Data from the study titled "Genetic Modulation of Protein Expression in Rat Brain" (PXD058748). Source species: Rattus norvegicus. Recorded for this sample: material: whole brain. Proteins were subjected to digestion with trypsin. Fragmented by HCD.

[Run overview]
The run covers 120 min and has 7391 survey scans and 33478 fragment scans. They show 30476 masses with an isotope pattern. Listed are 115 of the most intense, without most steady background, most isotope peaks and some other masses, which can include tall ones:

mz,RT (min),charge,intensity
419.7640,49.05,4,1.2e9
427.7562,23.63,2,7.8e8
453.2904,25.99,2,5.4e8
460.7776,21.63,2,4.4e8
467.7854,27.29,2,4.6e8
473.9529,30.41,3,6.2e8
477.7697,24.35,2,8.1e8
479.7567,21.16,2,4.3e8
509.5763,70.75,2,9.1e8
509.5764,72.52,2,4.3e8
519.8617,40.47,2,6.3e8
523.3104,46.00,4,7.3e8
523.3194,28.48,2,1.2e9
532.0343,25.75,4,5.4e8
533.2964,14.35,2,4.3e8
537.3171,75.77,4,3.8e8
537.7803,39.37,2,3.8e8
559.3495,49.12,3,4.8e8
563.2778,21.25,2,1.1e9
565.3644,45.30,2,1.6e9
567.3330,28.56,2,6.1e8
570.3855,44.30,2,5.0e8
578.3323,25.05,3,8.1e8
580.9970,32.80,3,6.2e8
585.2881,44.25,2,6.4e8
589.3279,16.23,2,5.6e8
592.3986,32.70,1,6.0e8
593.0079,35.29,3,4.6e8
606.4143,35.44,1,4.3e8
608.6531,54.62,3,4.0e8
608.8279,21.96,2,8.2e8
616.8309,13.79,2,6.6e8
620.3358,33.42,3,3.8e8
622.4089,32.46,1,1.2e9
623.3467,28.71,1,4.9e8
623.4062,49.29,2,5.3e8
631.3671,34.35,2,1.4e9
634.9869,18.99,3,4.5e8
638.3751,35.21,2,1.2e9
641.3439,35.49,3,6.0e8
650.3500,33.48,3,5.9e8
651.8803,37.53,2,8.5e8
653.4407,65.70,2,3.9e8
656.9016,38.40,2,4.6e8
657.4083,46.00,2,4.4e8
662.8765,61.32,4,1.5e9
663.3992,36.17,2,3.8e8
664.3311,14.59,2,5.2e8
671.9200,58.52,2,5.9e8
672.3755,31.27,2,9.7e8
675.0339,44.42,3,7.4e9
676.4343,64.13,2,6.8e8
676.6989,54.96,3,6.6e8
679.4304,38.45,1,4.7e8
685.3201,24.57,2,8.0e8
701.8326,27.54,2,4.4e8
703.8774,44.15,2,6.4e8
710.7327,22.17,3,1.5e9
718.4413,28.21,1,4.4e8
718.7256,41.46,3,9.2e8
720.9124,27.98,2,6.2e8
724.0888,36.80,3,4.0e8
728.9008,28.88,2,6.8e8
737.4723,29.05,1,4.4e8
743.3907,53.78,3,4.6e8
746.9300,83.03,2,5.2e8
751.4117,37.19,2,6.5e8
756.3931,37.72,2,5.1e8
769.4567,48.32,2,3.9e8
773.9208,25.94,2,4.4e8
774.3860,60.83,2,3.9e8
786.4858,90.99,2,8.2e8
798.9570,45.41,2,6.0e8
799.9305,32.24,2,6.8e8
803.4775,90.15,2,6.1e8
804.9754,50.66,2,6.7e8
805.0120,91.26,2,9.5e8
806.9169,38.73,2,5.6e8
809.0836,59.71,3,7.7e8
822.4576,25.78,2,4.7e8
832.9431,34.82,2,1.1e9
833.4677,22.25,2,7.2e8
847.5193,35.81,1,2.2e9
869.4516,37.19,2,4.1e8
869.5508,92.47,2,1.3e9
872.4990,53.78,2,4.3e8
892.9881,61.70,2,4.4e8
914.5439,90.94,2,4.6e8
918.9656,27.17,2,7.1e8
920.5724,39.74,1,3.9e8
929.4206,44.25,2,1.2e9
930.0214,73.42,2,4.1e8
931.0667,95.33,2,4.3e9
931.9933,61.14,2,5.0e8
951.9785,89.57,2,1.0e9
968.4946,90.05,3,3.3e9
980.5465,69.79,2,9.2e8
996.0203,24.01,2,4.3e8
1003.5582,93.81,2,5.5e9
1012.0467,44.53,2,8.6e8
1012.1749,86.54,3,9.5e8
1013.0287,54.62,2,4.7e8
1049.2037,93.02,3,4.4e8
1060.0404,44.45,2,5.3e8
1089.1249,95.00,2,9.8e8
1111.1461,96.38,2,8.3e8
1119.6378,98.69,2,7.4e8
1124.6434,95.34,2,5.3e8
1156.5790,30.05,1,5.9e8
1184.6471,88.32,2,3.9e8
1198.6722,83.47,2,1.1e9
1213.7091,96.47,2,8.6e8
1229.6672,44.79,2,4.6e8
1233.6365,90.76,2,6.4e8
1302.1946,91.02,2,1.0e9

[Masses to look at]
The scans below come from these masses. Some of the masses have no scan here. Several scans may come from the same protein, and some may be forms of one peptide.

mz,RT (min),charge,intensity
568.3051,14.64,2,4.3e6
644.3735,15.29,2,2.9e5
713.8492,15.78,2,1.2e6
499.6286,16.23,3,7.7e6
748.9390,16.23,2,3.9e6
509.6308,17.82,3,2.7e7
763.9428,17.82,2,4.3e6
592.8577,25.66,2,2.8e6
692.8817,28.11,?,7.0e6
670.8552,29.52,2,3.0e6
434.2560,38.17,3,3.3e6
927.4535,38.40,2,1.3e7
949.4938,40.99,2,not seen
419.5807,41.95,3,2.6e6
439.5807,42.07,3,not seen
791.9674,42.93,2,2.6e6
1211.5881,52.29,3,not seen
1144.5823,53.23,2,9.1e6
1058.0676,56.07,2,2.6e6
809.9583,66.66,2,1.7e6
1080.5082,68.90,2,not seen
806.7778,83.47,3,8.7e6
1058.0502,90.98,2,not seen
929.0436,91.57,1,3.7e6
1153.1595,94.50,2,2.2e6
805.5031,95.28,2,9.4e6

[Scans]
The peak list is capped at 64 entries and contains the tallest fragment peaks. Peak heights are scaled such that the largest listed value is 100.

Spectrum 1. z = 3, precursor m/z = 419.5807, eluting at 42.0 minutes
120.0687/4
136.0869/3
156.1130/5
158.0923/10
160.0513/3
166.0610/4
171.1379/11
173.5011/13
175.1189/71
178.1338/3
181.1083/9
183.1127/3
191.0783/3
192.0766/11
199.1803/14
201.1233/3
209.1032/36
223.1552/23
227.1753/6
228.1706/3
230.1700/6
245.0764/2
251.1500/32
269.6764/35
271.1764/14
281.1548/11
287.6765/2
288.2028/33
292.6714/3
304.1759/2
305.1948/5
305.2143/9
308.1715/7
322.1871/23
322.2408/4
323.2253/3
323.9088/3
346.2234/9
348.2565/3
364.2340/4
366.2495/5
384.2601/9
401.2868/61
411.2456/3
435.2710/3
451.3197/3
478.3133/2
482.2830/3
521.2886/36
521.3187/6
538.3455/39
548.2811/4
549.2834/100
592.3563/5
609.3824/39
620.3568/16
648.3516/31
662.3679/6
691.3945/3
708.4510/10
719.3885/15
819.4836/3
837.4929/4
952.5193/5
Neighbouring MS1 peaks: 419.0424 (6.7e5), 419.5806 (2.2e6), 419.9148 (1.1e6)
Annotated peaks:
m/z 158.0923: y1-17
m/z 175.1189: y1
m/z 223.1552: int LH-28
m/z 251.1500: int LH
m/z 269.6764: y4(2+)
m/z 271.1764: y2-17
m/z 288.2028: y2
m/z 305.1948: y5(2+)
m/z 305.2143: whole tag
m/z 322.1871: int ALH
m/z 364.2340: int LHL
m/z 435.2710: int ALHL
m/z 521.2886: a2
m/z 521.3187: y4-17
m/z 538.3455: y4
m/z 549.2834: b2
m/z 592.3563: y5-17
m/z 609.3824: y5
m/z 620.3568: a3
m/z 648.3516: b3
m/z 691.3945: a4
m/z 708.4510: y6
m/z 719.3885: b4
m/z 819.4836: y7-18
m/z 837.4929: y7
Rank 1: [TMTpro]-DEVALHLR
Match probability: 40%
Could also be: [TMTpro]-DEVALLHR, 30%

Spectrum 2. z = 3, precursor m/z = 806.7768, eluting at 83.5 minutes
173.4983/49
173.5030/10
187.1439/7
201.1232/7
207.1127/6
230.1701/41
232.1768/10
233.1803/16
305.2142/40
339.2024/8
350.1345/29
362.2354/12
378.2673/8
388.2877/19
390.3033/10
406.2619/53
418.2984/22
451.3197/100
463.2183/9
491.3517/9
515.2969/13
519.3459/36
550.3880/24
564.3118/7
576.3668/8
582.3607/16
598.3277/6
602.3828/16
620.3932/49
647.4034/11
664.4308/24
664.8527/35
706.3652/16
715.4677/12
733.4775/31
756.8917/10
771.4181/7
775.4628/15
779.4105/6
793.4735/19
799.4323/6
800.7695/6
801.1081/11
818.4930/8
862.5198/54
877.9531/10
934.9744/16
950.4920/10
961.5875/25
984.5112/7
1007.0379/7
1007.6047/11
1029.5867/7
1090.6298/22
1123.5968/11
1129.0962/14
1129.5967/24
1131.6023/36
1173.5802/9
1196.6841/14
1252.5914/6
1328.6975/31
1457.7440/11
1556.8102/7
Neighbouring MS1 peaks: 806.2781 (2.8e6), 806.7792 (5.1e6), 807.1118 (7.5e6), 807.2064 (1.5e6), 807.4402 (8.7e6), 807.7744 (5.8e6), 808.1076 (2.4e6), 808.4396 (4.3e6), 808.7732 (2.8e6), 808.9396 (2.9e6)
Annotated peaks:
m/z 305.2142: whole tag
m/z 378.2673: a1
m/z 406.2619: b1
m/z 451.3197: y1
m/z 491.3517: a2
m/z 519.3459: b2
m/z 564.3118: y7(2+)
m/z 664.8527: y9(2+)
m/z 771.4181: b12(2+)
m/z 800.7695: prec-18(3+)
m/z 801.1081: prec-17(3+)
m/z 950.4920: y15(2+)
m/z 984.5112: b16(2+)
m/z 1007.0379: y16(2+)
m/z 1090.6298: b8
m/z 1328.6975: y9
Rank 1: [TMTpro]-TILGAGC[Carbamidomethyl]LSNLHDSSHK[TMTpro]
Match probability: 90%
Could also be: n/a

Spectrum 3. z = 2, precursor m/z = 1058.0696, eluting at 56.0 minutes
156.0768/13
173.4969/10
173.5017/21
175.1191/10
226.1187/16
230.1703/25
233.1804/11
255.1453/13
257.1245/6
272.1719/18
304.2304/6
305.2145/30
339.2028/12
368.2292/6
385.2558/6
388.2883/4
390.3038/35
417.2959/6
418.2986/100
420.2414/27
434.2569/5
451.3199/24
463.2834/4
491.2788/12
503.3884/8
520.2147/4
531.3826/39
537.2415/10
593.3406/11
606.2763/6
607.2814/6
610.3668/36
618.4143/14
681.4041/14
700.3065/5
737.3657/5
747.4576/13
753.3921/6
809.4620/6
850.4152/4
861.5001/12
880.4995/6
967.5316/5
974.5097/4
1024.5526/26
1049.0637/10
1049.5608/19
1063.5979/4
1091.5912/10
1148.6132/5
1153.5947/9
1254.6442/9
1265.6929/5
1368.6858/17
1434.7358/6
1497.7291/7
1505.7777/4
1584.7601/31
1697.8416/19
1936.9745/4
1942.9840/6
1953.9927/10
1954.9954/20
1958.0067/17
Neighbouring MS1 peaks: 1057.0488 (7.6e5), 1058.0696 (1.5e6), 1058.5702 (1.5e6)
Annotated peaks:
m/z 175.1191: y1
m/z 226.1187: int PQ
m/z 255.1453: y2-17
m/z 272.1719: y2
m/z 305.2145: whole tag
m/z 339.2028: int PQL
m/z 368.2292: y3-17
m/z 385.2558: y3
m/z 390.3038: a1
m/z 418.2986: b1
m/z 503.3884: a2
m/z 531.3826: b2
m/z 593.3406: y5-17
m/z 610.3668: y5
m/z 618.4143: b3
m/z 681.4041: y6
m/z 747.4576: b4
m/z 809.4620: y7
m/z 861.5001: b5
m/z 880.4995: y8
m/z 967.5316: y9
m/z 1024.5526: y10
m/z 1049.0637: prec-18(2+)
m/z 1049.5608: prec-17(2+)
m/z 1063.5979: a7
m/z 1091.5912: b7
m/z 1148.6132: b8
m/z 1153.5947: y11
m/z 1254.6442: y12
m/z 1368.6858: y13
m/z 1434.7358: b11
m/z 1497.7291: y14
m/z 1505.7777: b12
m/z 1584.7601: y15
m/z 1697.8416: y16
Rank 1: [TMTpro]-LISENTEGSAQAPQLPR
Match probability: 99%
Could also be: n/a

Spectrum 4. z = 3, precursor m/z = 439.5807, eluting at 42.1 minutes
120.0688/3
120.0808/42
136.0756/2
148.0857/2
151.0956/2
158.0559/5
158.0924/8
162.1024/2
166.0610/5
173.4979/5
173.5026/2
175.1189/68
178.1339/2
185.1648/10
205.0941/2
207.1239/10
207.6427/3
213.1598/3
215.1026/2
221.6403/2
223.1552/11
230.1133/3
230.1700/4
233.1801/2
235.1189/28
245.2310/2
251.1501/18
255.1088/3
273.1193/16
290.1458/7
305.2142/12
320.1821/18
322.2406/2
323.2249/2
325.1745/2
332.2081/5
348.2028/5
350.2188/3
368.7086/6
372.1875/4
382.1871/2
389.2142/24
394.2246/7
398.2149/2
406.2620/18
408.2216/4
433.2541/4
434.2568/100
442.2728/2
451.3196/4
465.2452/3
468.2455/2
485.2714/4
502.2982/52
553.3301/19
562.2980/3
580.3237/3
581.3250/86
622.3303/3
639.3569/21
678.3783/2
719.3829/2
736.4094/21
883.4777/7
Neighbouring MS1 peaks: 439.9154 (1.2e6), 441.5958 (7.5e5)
Annotated peaks:
m/z 120.0808: F immonium
m/z 158.0924: y1-17
m/z 175.1189: y1
m/z 185.1648: int LV-28
m/z 207.1239: int PH-28
m/z 213.1598: int LV
m/z 215.1026: int VD
m/z 223.1552: int HL-28
m/z 235.1189: int PH
m/z 251.1501: int HL
m/z 273.1193: y2-17
m/z 290.1458: y2
m/z 305.2142: whole tag
m/z 320.1821: y5(2+)
m/z 348.2028: int PHL
m/z 350.2188: int HLV
m/z 368.7086: y6(2+)
m/z 372.1875: y3-17
m/z 382.1871: int FPH
m/z 389.2142: y3
m/z 406.2620: a1
m/z 408.2216: b4(2+)
m/z 434.2568: b1
m/z 465.2452: int HLVD
m/z 485.2714: y4-17
m/z 502.2982: y4
m/z 553.3301: a2
m/z 562.2980: int PHLVD
m/z 581.3250: b2
m/z 622.3303: y5-17
m/z 639.3569: y5
m/z 678.3783: b3
m/z 719.3829: y6-17
m/z 736.4094: y6
m/z 883.4777: y7
Rank 1: [TMTpro]-EFPHLVDR
Match probability: 99%
Could also be: n/a

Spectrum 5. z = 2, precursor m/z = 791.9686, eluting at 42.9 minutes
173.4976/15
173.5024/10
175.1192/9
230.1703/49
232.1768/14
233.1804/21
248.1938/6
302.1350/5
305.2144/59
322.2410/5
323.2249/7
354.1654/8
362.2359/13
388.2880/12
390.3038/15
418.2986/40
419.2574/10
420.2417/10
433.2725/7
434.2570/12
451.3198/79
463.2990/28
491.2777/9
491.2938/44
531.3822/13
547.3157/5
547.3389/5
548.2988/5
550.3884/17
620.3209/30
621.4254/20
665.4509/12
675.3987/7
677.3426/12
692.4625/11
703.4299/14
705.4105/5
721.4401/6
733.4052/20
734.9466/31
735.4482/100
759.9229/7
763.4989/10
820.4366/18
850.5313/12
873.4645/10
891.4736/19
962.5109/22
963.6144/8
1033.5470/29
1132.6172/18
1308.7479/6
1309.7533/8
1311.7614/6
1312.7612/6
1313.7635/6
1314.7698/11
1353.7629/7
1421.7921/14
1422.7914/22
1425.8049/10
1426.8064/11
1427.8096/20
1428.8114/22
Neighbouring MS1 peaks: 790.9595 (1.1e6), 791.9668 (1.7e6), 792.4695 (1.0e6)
Annotated peaks:
m/z 305.2144: whole tag
m/z 362.2359: b1
m/z 451.3198: y1
m/z 491.2777: b2
m/z 550.3884: y2
m/z 620.3209: b3
m/z 621.4254: y3
m/z 692.4625: y4
m/z 705.4105: a4
m/z 733.4052: b4
m/z 763.4989: y5
m/z 820.4366: b5
m/z 850.5313: y6
m/z 873.4645: b6-18
m/z 891.4736: b6
m/z 962.5109: b7
m/z 963.6144: y7
m/z 1033.5470: b8
m/z 1132.6172: b9
Rank 1: [TMTpro]-GEELSAAAVK[TMTpro]
Match probability: 99%
Could also be: n/a

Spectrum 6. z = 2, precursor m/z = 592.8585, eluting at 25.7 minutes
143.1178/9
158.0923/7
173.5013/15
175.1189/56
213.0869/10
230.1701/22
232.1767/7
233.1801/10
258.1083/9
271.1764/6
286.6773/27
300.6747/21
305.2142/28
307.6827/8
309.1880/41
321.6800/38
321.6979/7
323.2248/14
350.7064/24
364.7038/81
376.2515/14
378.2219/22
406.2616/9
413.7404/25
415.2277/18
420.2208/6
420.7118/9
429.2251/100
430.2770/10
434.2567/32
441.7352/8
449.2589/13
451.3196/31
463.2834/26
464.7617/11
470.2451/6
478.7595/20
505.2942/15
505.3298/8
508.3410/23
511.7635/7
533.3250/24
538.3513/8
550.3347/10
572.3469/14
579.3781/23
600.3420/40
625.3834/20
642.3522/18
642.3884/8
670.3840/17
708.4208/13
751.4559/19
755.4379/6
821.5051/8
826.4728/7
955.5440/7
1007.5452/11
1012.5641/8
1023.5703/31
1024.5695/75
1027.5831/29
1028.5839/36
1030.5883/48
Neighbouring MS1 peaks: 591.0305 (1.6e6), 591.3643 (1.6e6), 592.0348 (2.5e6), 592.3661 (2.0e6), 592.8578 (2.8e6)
Annotated peaks:
m/z 158.0923: y1-17
m/z 175.1189: y1
m/z 271.1764: y2-17
m/z 305.2142: whole tag
m/z 378.2219: b4(2+)
m/z 406.2616: a1
m/z 413.7404: b5(2+)
m/z 430.2770: y4
m/z 434.2567: b1
m/z 449.2589: b6(2+)
m/z 505.2942: b2
m/z 642.3522: b3
m/z 751.4559: y7
m/z 755.4379: b4
m/z 826.4728: b5
Rank 1: [TMTpro]-EAHLAALR
Match probability: 99%
Could also be: n/a

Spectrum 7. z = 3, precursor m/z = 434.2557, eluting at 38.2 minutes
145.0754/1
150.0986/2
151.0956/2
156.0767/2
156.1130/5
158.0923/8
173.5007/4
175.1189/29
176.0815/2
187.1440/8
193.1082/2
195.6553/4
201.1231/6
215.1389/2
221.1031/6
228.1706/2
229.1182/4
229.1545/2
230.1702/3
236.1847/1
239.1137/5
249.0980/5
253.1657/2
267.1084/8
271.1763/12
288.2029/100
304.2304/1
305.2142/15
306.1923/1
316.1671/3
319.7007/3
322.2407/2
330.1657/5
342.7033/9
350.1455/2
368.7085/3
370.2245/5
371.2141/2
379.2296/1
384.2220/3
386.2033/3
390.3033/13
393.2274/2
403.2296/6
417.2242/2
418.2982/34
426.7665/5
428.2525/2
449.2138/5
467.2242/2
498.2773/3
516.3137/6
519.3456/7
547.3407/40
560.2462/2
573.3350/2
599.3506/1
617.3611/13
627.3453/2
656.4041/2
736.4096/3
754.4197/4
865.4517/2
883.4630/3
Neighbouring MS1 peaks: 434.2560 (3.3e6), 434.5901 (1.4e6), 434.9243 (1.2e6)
Annotated peaks:
m/z 158.0923: y1-17
m/z 175.1189: y1
m/z 187.1440: int TI-28
m/z 201.1231: int ID-28
m/z 215.1389: int TI
m/z 221.1031: int HT-18
m/z 229.1182: int ID
m/z 239.1137: int HT
m/z 249.0980: int EH-18
m/z 267.1084: int EH
m/z 271.1763: y2-17
m/z 288.2029: y2
m/z 305.2142: whole tag
m/z 330.1657: int TID
m/z 342.7033: b3(2+)
m/z 368.7085: y6-18(2+)
m/z 384.2220: b4-18(2+)
m/z 386.2033: y3-17
m/z 390.3033: a1
m/z 393.2274: b4(2+)
m/z 403.2296: y3
m/z 418.2982: b1
m/z 428.2525: prec-18(3+)
m/z 467.2242: int HTID
m/z 498.2773: b6-18(2+)
m/z 516.3137: y4
m/z 519.3456: a2
m/z 547.3407: b2
m/z 599.3506: y5-18
m/z 617.3611: y5
m/z 656.4041: a3
m/z 736.4096: y6-18
m/z 754.4197: y6
m/z 865.4517: y7-18
m/z 883.4630: y7
Rank 1: [TMTpro]-IEHTIDLR
Match probability: 99%
Could also be: n/a

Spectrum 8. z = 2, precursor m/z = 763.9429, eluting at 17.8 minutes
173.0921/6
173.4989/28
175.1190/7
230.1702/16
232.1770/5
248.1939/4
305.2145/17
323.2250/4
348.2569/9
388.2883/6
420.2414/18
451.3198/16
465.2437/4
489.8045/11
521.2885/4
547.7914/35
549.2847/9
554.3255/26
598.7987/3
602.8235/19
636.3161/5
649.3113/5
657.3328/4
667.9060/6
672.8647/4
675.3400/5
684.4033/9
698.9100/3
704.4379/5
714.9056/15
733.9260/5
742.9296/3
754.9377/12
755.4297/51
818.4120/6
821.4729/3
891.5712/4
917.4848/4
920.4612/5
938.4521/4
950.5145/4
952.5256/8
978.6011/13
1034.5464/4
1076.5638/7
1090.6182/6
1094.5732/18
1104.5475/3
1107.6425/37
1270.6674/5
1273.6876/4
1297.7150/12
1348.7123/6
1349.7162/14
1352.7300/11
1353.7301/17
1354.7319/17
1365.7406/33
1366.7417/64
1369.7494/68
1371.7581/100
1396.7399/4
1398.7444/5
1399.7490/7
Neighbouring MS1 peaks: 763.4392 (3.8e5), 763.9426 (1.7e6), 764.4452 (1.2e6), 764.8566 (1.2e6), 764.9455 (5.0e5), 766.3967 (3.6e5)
Annotated peaks:
m/z 305.2145: whole tag
m/z 420.2414: b1
m/z 451.3198: y1
m/z 489.8045: y6(2+)
m/z 521.2885: a2
m/z 549.2847: b2
m/z 554.3255: y7(2+)
m/z 636.3161: b3
m/z 704.4379: y3-17
m/z 754.9377: prec-18(2+)
m/z 755.4297: prec-17(2+)
m/z 891.5712: y5
m/z 920.4612: b6
m/z 978.6011: y6
m/z 1076.5638: b7
m/z 1090.6182: y7-17
m/z 1107.6425: y7
Rank 1: [TMTpro]-DESGLNRK[TMTpro]
Match probability: 95%
Could also be: n/a

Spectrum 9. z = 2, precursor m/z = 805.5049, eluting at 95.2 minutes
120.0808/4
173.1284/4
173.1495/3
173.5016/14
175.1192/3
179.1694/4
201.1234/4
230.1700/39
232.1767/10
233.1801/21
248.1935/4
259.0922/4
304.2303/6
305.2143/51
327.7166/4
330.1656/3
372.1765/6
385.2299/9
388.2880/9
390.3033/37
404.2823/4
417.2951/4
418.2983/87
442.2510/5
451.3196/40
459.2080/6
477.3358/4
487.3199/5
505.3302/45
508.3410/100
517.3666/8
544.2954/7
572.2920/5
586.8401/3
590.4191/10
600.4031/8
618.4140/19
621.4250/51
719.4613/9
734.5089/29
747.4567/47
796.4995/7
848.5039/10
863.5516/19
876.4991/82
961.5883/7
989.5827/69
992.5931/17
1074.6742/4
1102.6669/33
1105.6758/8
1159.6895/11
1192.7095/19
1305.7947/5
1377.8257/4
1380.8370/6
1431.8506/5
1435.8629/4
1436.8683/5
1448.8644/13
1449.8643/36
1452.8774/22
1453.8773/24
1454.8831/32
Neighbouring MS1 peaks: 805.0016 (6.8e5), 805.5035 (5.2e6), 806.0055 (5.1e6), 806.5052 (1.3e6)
Annotated peaks:
m/z 173.1284: int SL-28
m/z 201.1234: int SL
m/z 259.0922: int EE
m/z 305.2143: whole tag
m/z 330.1656: int SLE
m/z 372.1765: int LEE
m/z 390.3033: a1
m/z 418.2983: b1
m/z 451.3196: y1
m/z 459.2080: int SLEE
m/z 477.3358: a2
m/z 487.3199: b2-18
m/z 505.3302: b2
m/z 508.3410: y2
m/z 590.4191: a3
m/z 600.4031: b3-18
m/z 618.4140: b3
m/z 621.4250: y3
m/z 719.4613: a4
m/z 734.5089: y4
m/z 747.4567: b4
m/z 796.4995: prec-18(2+)
m/z 848.5039: a5
m/z 863.5516: y5
m/z 876.4991: b5
m/z 961.5883: a6
m/z 989.5827: b6
m/z 992.5931: y6
m/z 1074.6742: a7
m/z 1102.6669: b7
m/z 1105.6758: y7
m/z 1159.6895: b8
m/z 1192.7095: y8
Rank 1: [TMTpro]-LSLEELLGK[TMTpro]
Match probability: 99%
Could also be: n/a

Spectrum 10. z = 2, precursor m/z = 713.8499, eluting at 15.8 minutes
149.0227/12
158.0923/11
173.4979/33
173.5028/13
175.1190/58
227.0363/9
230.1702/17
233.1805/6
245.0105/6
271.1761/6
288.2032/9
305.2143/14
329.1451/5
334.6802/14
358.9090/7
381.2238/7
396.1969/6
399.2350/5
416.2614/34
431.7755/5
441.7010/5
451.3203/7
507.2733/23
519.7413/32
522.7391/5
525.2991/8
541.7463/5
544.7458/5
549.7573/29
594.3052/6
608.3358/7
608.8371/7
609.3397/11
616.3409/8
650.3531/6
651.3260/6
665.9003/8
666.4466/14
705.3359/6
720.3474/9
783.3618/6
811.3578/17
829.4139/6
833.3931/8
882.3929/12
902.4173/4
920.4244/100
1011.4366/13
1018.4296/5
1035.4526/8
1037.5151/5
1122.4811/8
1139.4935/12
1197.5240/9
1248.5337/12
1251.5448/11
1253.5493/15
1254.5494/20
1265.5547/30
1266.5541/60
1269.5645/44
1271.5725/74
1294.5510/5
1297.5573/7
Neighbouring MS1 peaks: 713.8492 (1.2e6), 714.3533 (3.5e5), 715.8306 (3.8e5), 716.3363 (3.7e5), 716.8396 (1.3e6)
Annotated peaks:
m/z 158.0923: y1-17
m/z 175.1190: y1
m/z 271.1761: y2-17
m/z 288.2032: y2
m/z 305.2143: whole tag
m/z 329.1451: int AEQ
m/z 399.2350: y3-17
m/z 416.2614: y3
m/z 507.2733: b2
m/z 594.3052: b3
m/z 616.3409: y5
m/z 651.3260: b4
m/z 705.3359: prec-17(2+)
m/z 783.3618: a5
m/z 811.3578: b5
m/z 833.3931: y7
m/z 882.3929: b6
m/z 902.4173: y8-18
m/z 920.4244: y8
m/z 1011.4366: b7
m/z 1018.4296: y9-17
m/z 1035.4526: y9
m/z 1139.4935: b8
Rank 1: [TMTpro]-SDSGC[Carbamidomethyl]AEQLR
Match probability: 99%
Could also be: n/a

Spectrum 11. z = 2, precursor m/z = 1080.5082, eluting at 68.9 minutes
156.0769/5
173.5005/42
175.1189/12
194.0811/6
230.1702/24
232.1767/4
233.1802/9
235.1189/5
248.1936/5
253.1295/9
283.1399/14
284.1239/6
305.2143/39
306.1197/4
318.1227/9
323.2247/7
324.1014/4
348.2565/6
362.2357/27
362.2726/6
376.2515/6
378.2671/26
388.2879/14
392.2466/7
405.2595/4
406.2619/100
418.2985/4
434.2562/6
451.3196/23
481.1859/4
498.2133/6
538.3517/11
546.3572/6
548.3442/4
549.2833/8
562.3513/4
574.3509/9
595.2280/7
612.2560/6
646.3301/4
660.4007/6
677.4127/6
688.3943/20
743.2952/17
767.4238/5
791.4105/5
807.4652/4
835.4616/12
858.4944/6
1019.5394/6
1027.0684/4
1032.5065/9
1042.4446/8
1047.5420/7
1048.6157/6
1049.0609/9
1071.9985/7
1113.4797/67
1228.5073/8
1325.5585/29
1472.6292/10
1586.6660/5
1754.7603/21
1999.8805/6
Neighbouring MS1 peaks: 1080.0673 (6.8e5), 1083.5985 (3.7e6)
Annotated peaks:
m/z 175.1189: y1
m/z 283.1399: int PAN
m/z 284.1239: int PDA
m/z 305.2143: whole tag
m/z 318.1227: y2-17
m/z 324.1014: int YC[Carbamidomethyl]
m/z 378.2671: a1
m/z 406.2619: b1
m/z 481.1859: y3-17
m/z 498.2133: y3
m/z 546.3572: a3
m/z 574.3509: b3
m/z 595.2280: y4-17
m/z 612.2560: y4
m/z 660.4007: a4
m/z 688.3943: b4
m/z 743.2952: y5
m/z 807.4652: a5
m/z 835.4616: b5
m/z 1042.4446: y8
m/z 1047.5420: b7
m/z 1071.9985: prec-17(2+)
m/z 1113.4797: y9
m/z 1228.5073: y10
m/z 1325.5585: y11
m/z 1472.6292: y12
m/z 1586.6660: y13
m/z 1754.7603: y15
Rank 1: [TMTpro]-TPANFPDAGLEMNYC[Carbamidomethyl]R
Match probability: 99%
Could also be: n/a

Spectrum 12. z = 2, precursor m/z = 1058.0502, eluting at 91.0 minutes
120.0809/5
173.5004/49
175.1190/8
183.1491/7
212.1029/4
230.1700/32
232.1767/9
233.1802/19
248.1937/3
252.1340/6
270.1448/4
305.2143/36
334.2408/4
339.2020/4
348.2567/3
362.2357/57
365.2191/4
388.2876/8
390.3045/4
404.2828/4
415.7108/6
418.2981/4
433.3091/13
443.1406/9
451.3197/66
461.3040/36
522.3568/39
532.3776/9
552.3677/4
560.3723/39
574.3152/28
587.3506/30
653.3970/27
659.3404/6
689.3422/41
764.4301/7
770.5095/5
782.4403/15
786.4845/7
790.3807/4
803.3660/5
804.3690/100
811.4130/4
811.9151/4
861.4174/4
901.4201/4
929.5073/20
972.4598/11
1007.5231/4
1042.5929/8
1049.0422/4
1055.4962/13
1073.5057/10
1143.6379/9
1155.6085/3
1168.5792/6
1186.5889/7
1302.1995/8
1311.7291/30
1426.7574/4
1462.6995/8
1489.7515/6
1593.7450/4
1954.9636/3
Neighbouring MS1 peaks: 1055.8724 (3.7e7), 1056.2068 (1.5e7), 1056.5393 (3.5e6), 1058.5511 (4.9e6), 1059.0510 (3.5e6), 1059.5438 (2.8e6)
Annotated peaks:
m/z 120.0809: F immonium
m/z 252.1340: int PAT-18
m/z 270.1448: int PAT
m/z 305.2143: whole tag
m/z 334.2408: a1
m/z 362.2357: b1
m/z 433.3091: y1-18
m/z 443.1406: int PDDD
m/z 451.3197: y1
m/z 522.3568: y2
m/z 574.3152: b3
m/z 653.3970: y3
m/z 659.3404: int PATLFE
m/z 689.3422: b4
m/z 764.4301: y4-18
m/z 782.4403: y4
m/z 804.3690: b5
m/z 901.4201: b6
m/z 929.5073: y5
m/z 972.4598: b7
m/z 1042.5929: y6
m/z 1049.0422: prec-18(2+)
m/z 1055.4962: b8-18
m/z 1073.5057: b8
m/z 1143.6379: y7
m/z 1168.5792: b9-18
m/z 1186.5889: b9
m/z 1311.7291: y9
m/z 1426.7574: y10
m/z 1462.6995: b11
m/z 1593.7450: b12
Rank 1: [TMTpro]-GPDDDPATLFEMAK[TMTpro]
Match probability: 99%
Could also be: n/a

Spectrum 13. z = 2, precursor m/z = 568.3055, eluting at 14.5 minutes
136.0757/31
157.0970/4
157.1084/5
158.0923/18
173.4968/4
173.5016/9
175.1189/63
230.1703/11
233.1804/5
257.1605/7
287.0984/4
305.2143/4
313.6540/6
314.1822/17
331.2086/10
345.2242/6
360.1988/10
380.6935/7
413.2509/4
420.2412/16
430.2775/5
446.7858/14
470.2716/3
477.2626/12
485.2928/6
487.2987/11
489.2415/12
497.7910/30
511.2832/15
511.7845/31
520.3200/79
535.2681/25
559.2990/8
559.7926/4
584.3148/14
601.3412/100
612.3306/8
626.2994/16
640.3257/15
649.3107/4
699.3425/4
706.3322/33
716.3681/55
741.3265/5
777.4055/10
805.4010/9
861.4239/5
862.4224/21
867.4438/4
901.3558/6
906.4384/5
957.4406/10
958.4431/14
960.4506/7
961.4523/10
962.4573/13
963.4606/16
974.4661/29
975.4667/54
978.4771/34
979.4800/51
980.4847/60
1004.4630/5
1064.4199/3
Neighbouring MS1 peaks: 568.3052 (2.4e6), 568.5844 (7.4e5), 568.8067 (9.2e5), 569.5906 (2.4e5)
Annotated peaks:
m/z 157.1084: y1-18
m/z 158.0923: y1-17
m/z 175.1189: y1
m/z 257.1605: y2-17
m/z 287.0984: int DNG
m/z 305.2143: whole tag
m/z 314.1822: y3-17
m/z 331.2086: y3
m/z 413.2509: y4-17
m/z 420.2412: b1
m/z 430.2775: y4
m/z 470.2716: y5-17
m/z 487.2987: y5
m/z 535.2681: b2
m/z 559.2990: prec-18(2+)
m/z 559.7926: prec-17(2+)
m/z 584.3148: y6-17
m/z 601.3412: y6
m/z 649.3107: b3
m/z 699.3425: y7-17
m/z 706.3322: b4
m/z 716.3681: y7
m/z 777.4055: a5
m/z 805.4010: b5
m/z 862.4224: b6
Rank 1: [TMTpro]-DDNGVGVR
Match probability: 99%
Could also be: n/a

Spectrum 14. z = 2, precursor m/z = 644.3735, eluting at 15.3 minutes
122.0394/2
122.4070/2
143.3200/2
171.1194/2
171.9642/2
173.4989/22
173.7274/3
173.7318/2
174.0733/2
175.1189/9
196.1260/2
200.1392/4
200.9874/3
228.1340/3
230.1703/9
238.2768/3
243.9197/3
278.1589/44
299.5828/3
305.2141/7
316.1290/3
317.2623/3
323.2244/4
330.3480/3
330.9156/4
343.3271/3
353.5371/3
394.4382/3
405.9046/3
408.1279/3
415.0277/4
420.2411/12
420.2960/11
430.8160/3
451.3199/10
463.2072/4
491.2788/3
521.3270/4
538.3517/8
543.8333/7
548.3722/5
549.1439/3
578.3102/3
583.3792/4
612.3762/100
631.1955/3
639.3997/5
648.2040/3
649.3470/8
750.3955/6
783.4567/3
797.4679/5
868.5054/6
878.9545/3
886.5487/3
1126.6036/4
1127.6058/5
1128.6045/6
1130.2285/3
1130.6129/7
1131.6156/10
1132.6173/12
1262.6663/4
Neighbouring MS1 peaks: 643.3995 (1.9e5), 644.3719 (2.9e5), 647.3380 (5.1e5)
Annotated peaks:
m/z 305.2141: whole tag
m/z 420.2411: b1
m/z 451.3199: y1
m/z 491.2788: b2
m/z 521.3270: y2-17
m/z 538.3517: y2
m/z 578.3102: b3
m/z 639.3997: y3
m/z 649.3470: b4
m/z 750.3955: b5
m/z 797.4679: y5
m/z 868.5054: y6
Rank 1: [TMTpro]-DASATSK[TMTpro]
Match probability: 99%
Could also be: n/a

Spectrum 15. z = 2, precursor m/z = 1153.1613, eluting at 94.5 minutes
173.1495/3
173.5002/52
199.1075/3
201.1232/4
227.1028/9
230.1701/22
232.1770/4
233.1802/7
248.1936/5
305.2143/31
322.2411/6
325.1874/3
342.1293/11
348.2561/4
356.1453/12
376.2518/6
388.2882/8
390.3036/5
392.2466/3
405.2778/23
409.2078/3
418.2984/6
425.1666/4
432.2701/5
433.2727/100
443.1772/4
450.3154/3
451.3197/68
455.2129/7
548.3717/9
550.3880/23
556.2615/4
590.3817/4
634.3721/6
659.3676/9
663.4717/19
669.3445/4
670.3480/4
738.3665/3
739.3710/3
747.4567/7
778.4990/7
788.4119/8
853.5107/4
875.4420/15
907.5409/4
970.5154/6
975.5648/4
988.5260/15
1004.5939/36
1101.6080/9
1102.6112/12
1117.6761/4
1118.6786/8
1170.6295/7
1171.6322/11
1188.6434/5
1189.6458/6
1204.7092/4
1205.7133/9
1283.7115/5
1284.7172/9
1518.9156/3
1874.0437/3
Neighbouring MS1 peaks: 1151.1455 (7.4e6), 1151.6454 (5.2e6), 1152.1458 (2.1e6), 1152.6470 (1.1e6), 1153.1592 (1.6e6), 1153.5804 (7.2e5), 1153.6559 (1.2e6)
Annotated peaks:
m/z 199.1075: int PE-28
m/z 201.1232: int SL
m/z 227.1028: int PE
m/z 305.2143: whole tag
m/z 342.1293: int PED
m/z 356.1453: int PEE
m/z 405.2778: a1
m/z 433.2727: b1
m/z 443.1772: int PEES
m/z 451.3197: y1
m/z 455.2129: int LPED
m/z 550.3880: y2
m/z 556.2615: int PEESL
m/z 659.3676: b3
m/z 663.4717: y3
m/z 669.3445: int PEESLL
m/z 778.4990: y4
m/z 788.4119: b4
m/z 875.4420: b5
m/z 907.5409: y5
m/z 970.5154: b6-18
m/z 988.5260: b6
m/z 1004.5939: y6
m/z 1101.6080: b7
m/z 1102.6112: b7 M+1
m/z 1117.6761: y7
m/z 1170.6295: b8-18
m/z 1188.6434: b8
m/z 1189.6458: b8 M+1
m/z 1204.7092: y8
m/z 1283.7115: b9-18
Rank 1: [TMTpro]-QPEESLLSLPEDIVK[TMTpro]
Match probability: 99%
Could also be: n/a

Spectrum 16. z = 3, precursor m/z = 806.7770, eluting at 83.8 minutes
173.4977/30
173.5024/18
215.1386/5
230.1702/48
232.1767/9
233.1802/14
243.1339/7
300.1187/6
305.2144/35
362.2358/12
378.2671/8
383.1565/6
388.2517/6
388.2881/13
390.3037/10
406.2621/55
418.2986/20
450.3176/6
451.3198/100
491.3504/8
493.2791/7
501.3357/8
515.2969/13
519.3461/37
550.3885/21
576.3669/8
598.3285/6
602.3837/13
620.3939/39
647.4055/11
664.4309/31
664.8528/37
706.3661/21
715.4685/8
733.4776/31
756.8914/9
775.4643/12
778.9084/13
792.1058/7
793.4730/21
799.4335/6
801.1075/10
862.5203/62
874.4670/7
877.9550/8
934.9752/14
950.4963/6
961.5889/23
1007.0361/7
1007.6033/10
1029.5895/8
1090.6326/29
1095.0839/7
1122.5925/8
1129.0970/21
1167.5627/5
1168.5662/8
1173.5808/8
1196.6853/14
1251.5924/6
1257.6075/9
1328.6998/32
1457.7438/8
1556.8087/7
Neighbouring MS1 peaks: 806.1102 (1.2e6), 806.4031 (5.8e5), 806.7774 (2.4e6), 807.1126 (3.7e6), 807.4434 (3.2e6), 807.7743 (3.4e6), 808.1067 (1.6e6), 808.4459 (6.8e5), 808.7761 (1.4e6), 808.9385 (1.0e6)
The same precursor as scan 2 and at about the same time. Recurring here: that scan's b1, b2, b8, y1, y9, y9(2+), y15(2+) and y16(2+).
Annotated peaks:
m/z 305.2144: whole tag
m/z 378.2671: a1
m/z 406.2621: b1
m/z 451.3198: y1
m/z 491.3504: a2
m/z 501.3357: b2-18
m/z 519.3461: b2
m/z 664.8528: y9(2+)
m/z 801.1075: prec-17(3+)
m/z 950.4963: y15(2+)
m/z 1007.0361: y16(2+)
m/z 1090.6326: b8
m/z 1328.6998: y9
Rank 1: [TMTpro]-TILGAGC[Carbamidomethyl]LSNLHDSSHK[TMTpro]
Match probability: 75%
Could also be: n/a

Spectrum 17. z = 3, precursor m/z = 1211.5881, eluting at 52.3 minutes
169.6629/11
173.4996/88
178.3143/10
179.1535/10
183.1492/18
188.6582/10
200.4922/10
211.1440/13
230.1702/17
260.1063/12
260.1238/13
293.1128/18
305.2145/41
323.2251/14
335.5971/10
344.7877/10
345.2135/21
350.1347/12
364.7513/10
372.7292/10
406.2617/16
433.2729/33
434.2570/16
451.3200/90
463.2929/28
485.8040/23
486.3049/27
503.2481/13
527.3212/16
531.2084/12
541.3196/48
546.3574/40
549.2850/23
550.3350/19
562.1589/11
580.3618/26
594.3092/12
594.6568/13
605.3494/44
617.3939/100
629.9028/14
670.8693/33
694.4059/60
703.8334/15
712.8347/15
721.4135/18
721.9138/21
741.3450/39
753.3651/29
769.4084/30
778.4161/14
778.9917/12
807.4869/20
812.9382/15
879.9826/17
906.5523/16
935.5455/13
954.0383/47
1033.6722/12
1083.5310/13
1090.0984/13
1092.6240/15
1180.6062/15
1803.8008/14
Annotated peaks:
m/z 305.2145: whole tag
m/z 433.2729: b1
m/z 451.3200: y1
m/z 546.3574: b2
m/z 580.3618: y2
m/z 617.3939: b3
m/z 694.4059: y3
m/z 807.4869: y4
m/z 906.5523: y5
m/z 1092.6240: y7
Rank 1: [TMTpro]-QLAPGM[Oxidation]VQQMQSVC[Carbamidomethyl]SDC[Carbamidomethyl]NGEGEVINEK[TMTpro]
Match probability: 65%
Could also be: [TMTpro]-QLAPGMVQQM[Oxidation]QSVC[Carbamidomethyl]SDC[Carbamidomethyl]NGEGEVINEK[TMTpro], 25%

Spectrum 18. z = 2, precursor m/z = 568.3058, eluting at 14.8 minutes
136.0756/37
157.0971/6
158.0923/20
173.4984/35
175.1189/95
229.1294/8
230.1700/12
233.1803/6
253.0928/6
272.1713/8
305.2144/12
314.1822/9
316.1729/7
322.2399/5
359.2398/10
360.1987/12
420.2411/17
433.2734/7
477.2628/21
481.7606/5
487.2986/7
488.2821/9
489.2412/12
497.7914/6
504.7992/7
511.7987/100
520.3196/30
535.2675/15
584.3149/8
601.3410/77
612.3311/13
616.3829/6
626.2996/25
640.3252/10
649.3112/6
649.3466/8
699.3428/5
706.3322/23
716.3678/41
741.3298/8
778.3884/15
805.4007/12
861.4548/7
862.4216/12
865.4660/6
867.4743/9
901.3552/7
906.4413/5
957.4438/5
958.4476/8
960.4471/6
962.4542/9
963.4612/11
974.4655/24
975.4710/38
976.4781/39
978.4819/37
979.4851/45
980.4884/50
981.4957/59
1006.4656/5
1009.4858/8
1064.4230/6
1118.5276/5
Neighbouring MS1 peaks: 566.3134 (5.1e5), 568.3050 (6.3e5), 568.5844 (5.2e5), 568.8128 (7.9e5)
Same precursor as scan 13 and at about the same time. Recurring here: that scan's b3, b4, b5, b6, y1, y5, y6 and y7.
Annotated peaks:
m/z 158.0923: y1-17
m/z 175.1189: y1
m/z 305.2144: whole tag
m/z 314.1822: y3-17
m/z 420.2411: b1
m/z 487.2986: y5
m/z 535.2675: b2
m/z 584.3149: y6-17
m/z 601.3410: y6
m/z 649.3112: b3
m/z 699.3428: y7-17
m/z 706.3322: b4
m/z 716.3678: y7
m/z 805.4007: b5
m/z 862.4216: b6
Rank 1: [TMTpro]-DDNGVGVR
Match probability: 99%
Could also be: n/a

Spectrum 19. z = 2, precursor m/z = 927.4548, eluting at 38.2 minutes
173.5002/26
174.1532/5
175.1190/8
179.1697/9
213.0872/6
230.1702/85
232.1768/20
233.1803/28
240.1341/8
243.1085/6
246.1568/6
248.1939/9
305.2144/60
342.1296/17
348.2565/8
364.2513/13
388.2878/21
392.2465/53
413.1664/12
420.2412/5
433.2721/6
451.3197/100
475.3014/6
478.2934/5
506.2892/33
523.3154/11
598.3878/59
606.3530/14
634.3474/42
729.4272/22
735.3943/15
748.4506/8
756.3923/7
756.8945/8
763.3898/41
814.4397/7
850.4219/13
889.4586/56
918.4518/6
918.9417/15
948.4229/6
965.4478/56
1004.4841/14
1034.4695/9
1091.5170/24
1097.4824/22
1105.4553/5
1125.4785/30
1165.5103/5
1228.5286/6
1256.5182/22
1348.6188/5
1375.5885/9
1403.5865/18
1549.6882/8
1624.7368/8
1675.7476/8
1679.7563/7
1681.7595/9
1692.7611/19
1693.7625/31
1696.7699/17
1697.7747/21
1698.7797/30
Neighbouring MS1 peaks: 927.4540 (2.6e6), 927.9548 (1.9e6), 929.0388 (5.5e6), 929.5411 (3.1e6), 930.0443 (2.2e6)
Annotated peaks:
m/z 243.1085: int NQ
m/z 305.2144: whole tag
m/z 364.2513: a1
m/z 392.2465: b1
m/z 451.3197: y1
m/z 478.2934: a2
m/z 506.2892: b2
m/z 598.3878: y2
m/z 606.3530: a3
m/z 634.3474: b3
m/z 729.4272: y3
m/z 735.3943: a4
m/z 763.3898: b4
m/z 850.4219: b5
m/z 889.4586: y4
m/z 918.4518: prec-18(2+)
m/z 918.9417: prec-17(2+)
m/z 948.4229: b6-17
m/z 965.4478: b6
m/z 1004.4841: y5
m/z 1091.5170: y6
m/z 1097.4824: a7
m/z 1125.4785: b7
m/z 1228.5286: a8
m/z 1256.5182: b8
m/z 1348.6188: y8
m/z 1375.5885: a9
m/z 1403.5865: b9
Rank 1: [TMTpro]-SNQESDC[Carbamidomethyl]MFK[TMTpro]
Match probability: 99%
Could also be: n/a

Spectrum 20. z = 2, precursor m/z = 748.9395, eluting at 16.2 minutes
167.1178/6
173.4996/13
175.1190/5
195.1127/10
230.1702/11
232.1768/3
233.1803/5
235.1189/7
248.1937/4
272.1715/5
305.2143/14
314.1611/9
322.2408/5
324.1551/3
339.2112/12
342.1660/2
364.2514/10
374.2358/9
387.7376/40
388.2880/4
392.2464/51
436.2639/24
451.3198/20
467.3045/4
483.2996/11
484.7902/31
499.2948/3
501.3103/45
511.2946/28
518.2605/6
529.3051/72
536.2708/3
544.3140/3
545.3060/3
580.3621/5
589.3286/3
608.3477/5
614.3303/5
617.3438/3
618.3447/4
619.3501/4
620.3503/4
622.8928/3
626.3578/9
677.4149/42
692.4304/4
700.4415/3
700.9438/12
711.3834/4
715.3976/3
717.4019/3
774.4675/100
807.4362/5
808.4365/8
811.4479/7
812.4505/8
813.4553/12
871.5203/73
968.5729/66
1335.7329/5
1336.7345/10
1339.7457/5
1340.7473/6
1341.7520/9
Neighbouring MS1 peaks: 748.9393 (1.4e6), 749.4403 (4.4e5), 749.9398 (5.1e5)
Annotated peaks:
m/z 167.1178: int PP-28
m/z 195.1127: int PP
m/z 235.1189: int HP
m/z 305.2143: whole tag
m/z 324.1551: int PPE
m/z 364.2514: a1
m/z 387.7376: y4(2+)
m/z 392.2464: b1
m/z 436.2639: y5(2+)
m/z 451.3198: y1
m/z 484.7902: y6(2+)
m/z 501.3103: a2
m/z 511.2946: b2-18
m/z 518.2605: int PPPPE
m/z 529.3051: b2
m/z 544.3140: y7-18(2+)
m/z 580.3621: y2
m/z 608.3477: b3-18
m/z 626.3578: b3
m/z 677.4149: y3
m/z 774.4675: y4
m/z 871.5203: y5
m/z 968.5729: y6
Rank 1: [TMTpro]-SHPPPPEK[TMTpro]
Match probability: 99%
Could also be: n/a

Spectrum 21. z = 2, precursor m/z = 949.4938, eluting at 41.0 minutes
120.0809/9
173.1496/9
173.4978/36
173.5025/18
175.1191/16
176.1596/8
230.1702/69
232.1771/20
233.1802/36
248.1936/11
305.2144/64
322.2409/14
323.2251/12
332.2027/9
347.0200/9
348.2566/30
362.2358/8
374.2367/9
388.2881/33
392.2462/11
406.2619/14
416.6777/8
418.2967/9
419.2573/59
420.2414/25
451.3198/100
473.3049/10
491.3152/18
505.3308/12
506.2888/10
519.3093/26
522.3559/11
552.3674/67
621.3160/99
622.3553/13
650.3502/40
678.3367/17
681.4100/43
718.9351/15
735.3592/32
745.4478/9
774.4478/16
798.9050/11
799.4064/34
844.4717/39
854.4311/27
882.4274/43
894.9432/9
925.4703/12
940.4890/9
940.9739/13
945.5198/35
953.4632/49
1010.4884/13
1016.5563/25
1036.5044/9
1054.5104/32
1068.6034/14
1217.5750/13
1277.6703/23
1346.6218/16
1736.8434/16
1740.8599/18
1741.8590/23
Annotated peaks:
m/z 120.0809: F immonium
m/z 305.2144: whole tag
m/z 419.2573: b1
m/z 451.3198: y1
m/z 506.2888: b2
m/z 552.3674: y2
m/z 621.3160: b3
m/z 678.3367: b4
m/z 681.4100: y3
m/z 735.3592: b5
m/z 844.4717: y4
m/z 854.4311: a6
m/z 882.4274: b6
m/z 925.4703: a7
m/z 940.4890: prec-18(2+)
m/z 940.9739: prec-17(2+)
m/z 945.5198: y5
m/z 953.4632: b7
m/z 1016.5563: y6
m/z 1036.5044: b8-18
m/z 1054.5104: b8
m/z 1217.5750: b9
m/z 1277.6703: y9
m/z 1346.6218: b10
Rank 1: [TMTpro]-NSDGGFATYETK[TMTpro]
Match probability: 99%
Could also be: n/a

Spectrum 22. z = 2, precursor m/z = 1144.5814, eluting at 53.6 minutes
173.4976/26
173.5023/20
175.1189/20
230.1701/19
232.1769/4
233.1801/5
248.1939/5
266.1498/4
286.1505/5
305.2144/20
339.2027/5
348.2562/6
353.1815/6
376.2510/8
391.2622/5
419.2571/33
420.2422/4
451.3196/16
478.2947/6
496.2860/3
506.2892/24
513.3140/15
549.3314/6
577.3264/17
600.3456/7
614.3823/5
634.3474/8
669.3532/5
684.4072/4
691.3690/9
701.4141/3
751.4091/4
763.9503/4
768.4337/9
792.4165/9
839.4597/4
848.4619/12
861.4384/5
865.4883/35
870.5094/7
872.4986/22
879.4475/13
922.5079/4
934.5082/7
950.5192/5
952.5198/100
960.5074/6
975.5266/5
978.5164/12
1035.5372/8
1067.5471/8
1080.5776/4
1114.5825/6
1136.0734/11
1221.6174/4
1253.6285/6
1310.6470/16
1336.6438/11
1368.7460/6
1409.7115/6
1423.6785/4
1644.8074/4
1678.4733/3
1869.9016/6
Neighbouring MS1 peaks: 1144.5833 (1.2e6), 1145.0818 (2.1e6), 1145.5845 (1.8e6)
Annotated peaks:
m/z 175.1189: y1
m/z 266.1498: int PPA
m/z 286.1505: y2-17
m/z 305.2144: whole tag
m/z 339.2027: int PLQ
m/z 353.1815: int SPPA
m/z 391.2622: a1
m/z 419.2571: b1
m/z 478.2947: a2
m/z 496.2860: y4-17
m/z 506.2892: b2
m/z 513.3140: y4
m/z 549.3314: a3
m/z 577.3264: b3
m/z 600.3456: y5
m/z 634.3474: b4
m/z 691.3690: b5
m/z 751.4091: y7-17
m/z 768.4337: y7
m/z 792.4165: b6
m/z 848.4619: y8-17
m/z 861.4384: b7-18
m/z 865.4883: y8
m/z 879.4475: b7
m/z 934.5082: y9-18
m/z 950.5192: a8
m/z 952.5198: y9
m/z 960.5074: b8-18
m/z 978.5164: b8
m/z 1035.5372: b9
m/z 1067.5471: y10
m/z 1136.0734: prec-17(2+)
m/z 1221.6174: b10
m/z 1253.6285: y11
m/z 1310.6470: y12
m/z 1336.6438: b11
m/z 1409.7115: y13
m/z 1423.6785: b12
m/z 1869.9016: y19
Rank 1: [TMTpro]-NSAGGTSVGWDSPPASPLQR
Match probability: 99%
Could also be: n/a

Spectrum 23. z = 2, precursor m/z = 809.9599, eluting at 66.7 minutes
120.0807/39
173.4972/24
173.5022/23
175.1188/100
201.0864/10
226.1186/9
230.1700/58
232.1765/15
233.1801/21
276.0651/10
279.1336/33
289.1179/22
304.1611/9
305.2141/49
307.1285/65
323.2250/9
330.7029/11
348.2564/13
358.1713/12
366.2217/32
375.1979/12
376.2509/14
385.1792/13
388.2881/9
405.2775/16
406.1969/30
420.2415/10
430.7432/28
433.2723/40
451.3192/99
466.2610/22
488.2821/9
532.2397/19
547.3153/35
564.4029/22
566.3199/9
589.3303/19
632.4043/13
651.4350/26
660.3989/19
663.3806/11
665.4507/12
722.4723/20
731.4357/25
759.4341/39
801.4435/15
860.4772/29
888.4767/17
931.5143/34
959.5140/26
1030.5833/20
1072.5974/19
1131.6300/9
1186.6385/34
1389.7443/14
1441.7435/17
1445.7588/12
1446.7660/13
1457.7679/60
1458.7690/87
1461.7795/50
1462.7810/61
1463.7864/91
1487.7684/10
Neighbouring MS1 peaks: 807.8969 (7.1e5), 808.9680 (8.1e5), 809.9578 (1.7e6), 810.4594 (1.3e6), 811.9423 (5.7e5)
Annotated peaks:
m/z 175.1188: y1
m/z 304.1611: y2
m/z 305.2141: whole tag
m/z 358.1713: y3-17
m/z 375.1979: y3
m/z 405.2775: a1
m/z 433.2723: b1
m/z 488.2821: y4
m/z 547.3153: b2
m/z 589.3303: y5
m/z 632.4043: a3
m/z 660.3989: b3
m/z 731.4357: b4
m/z 759.4341: y7
m/z 801.4435: prec-17(2+)
m/z 860.4772: b5
m/z 888.4767: y8
m/z 931.5143: b6
m/z 959.5140: y9
m/z 1030.5833: b7
m/z 1072.5974: y10
m/z 1131.6300: b8
m/z 1186.6385: y11
Rank 1: [TMTpro]-QNLAEAVTLAER
Match probability: 99%
Could also be: n/a

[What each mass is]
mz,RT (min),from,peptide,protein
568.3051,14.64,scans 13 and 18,[TMTpro]-DDNGVGVR,Sacs
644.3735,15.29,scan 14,[TMTpro]-DASATSK[TMTpro],Matr3
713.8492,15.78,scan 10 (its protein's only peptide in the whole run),[TMTpro]-SDSGC[Carbamidomethyl]AEQLR,Atp11b (rests on one peptide)
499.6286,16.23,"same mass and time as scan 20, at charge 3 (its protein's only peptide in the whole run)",[TMTpro]-SHPPPPEK[TMTpro],Nbdy (rests on one peptide)
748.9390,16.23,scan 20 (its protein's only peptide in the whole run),[TMTpro]-SHPPPPEK[TMTpro],Nbdy (rests on one peptide)
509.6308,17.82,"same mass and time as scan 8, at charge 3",[TMTpro]-DESGLNRK[TMTpro],Septin5 (or a close relative)
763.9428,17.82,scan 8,[TMTpro]-DESGLNRK[TMTpro],Septin5 (or a close relative)
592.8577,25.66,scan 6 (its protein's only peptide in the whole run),[TMTpro]-EAHLAALR,Stmn3 (rests on one peptide)
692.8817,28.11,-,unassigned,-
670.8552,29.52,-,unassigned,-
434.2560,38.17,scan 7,[TMTpro]-IEHTIDLR,Adcy8
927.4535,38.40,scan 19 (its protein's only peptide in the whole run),[TMTpro]-SNQESDC[Carbamidomethyl]MFK[TMTpro],Pgp (rests on one peptide)
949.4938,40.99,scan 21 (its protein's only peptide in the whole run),[TMTpro]-NSDGGFATYETK[TMTpro],Lss (rests on one peptide)
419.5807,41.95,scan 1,[TMTpro]-DEVALHLR (only a guess),-
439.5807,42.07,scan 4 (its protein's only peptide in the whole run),[TMTpro]-EFPHLVDR,Dock1 (rests on one peptide)
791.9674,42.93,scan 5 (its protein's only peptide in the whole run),[TMTpro]-GEELSAAAVK[TMTpro],Ldlrap1 (rests on one peptide)
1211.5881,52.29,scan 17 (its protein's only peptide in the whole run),[TMTpro]-QLAPGM[Oxidation]VQQMQSVC[Carbamidomethyl]SDC[Carbamidomethyl]NGEGEVINEK[TMTpro] (site uncertain),Dnaja2 (rests on one peptide)
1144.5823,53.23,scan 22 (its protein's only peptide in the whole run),[TMTpro]-NSAGGTSVGWDSPPASPLQR,Snta1 (rests on one peptide)
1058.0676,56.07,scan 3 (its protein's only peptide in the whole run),[TMTpro]-LISENTEGSAQAPQLPR,Map4k5 (rests on one peptide)
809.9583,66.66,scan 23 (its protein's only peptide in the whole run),[TMTpro]-QNLAEAVTLAER,Golga5 (rests on one peptide)
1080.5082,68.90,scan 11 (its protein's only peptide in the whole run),[TMTpro]-TPANFPDAGLEMNYC[Carbamidomethyl]R,Plg (rests on one peptide)
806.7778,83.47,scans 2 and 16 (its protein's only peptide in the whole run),[TMTpro]-TILGAGC[Carbamidomethyl]LSNLHDSSHK[TMTpro],Cyp26a1 (rests on one peptide)
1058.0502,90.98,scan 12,[TMTpro]-GPDDDPATLFEMAK[TMTpro],Sacs
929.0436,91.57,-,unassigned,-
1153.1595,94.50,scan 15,[TMTpro]-QPEESLLSLPEDIVK[TMTpro],Adcy8
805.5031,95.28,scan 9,[TMTpro]-LSLEELLGK[TMTpro],Dpp10

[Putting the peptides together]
- Scans 7 and 15: 2 peptides of Adenylate cyclase type 8 (Adcy8, P40146). These scans cover residues 586-600 and 668-675 of its 1248 residues.
- Scans 12, 13 and 18: 2 peptides of Sacsin (Sacs, D4A1D3). These scans cover residues 1794-1807 and 2909-2916 of its 4590 residues.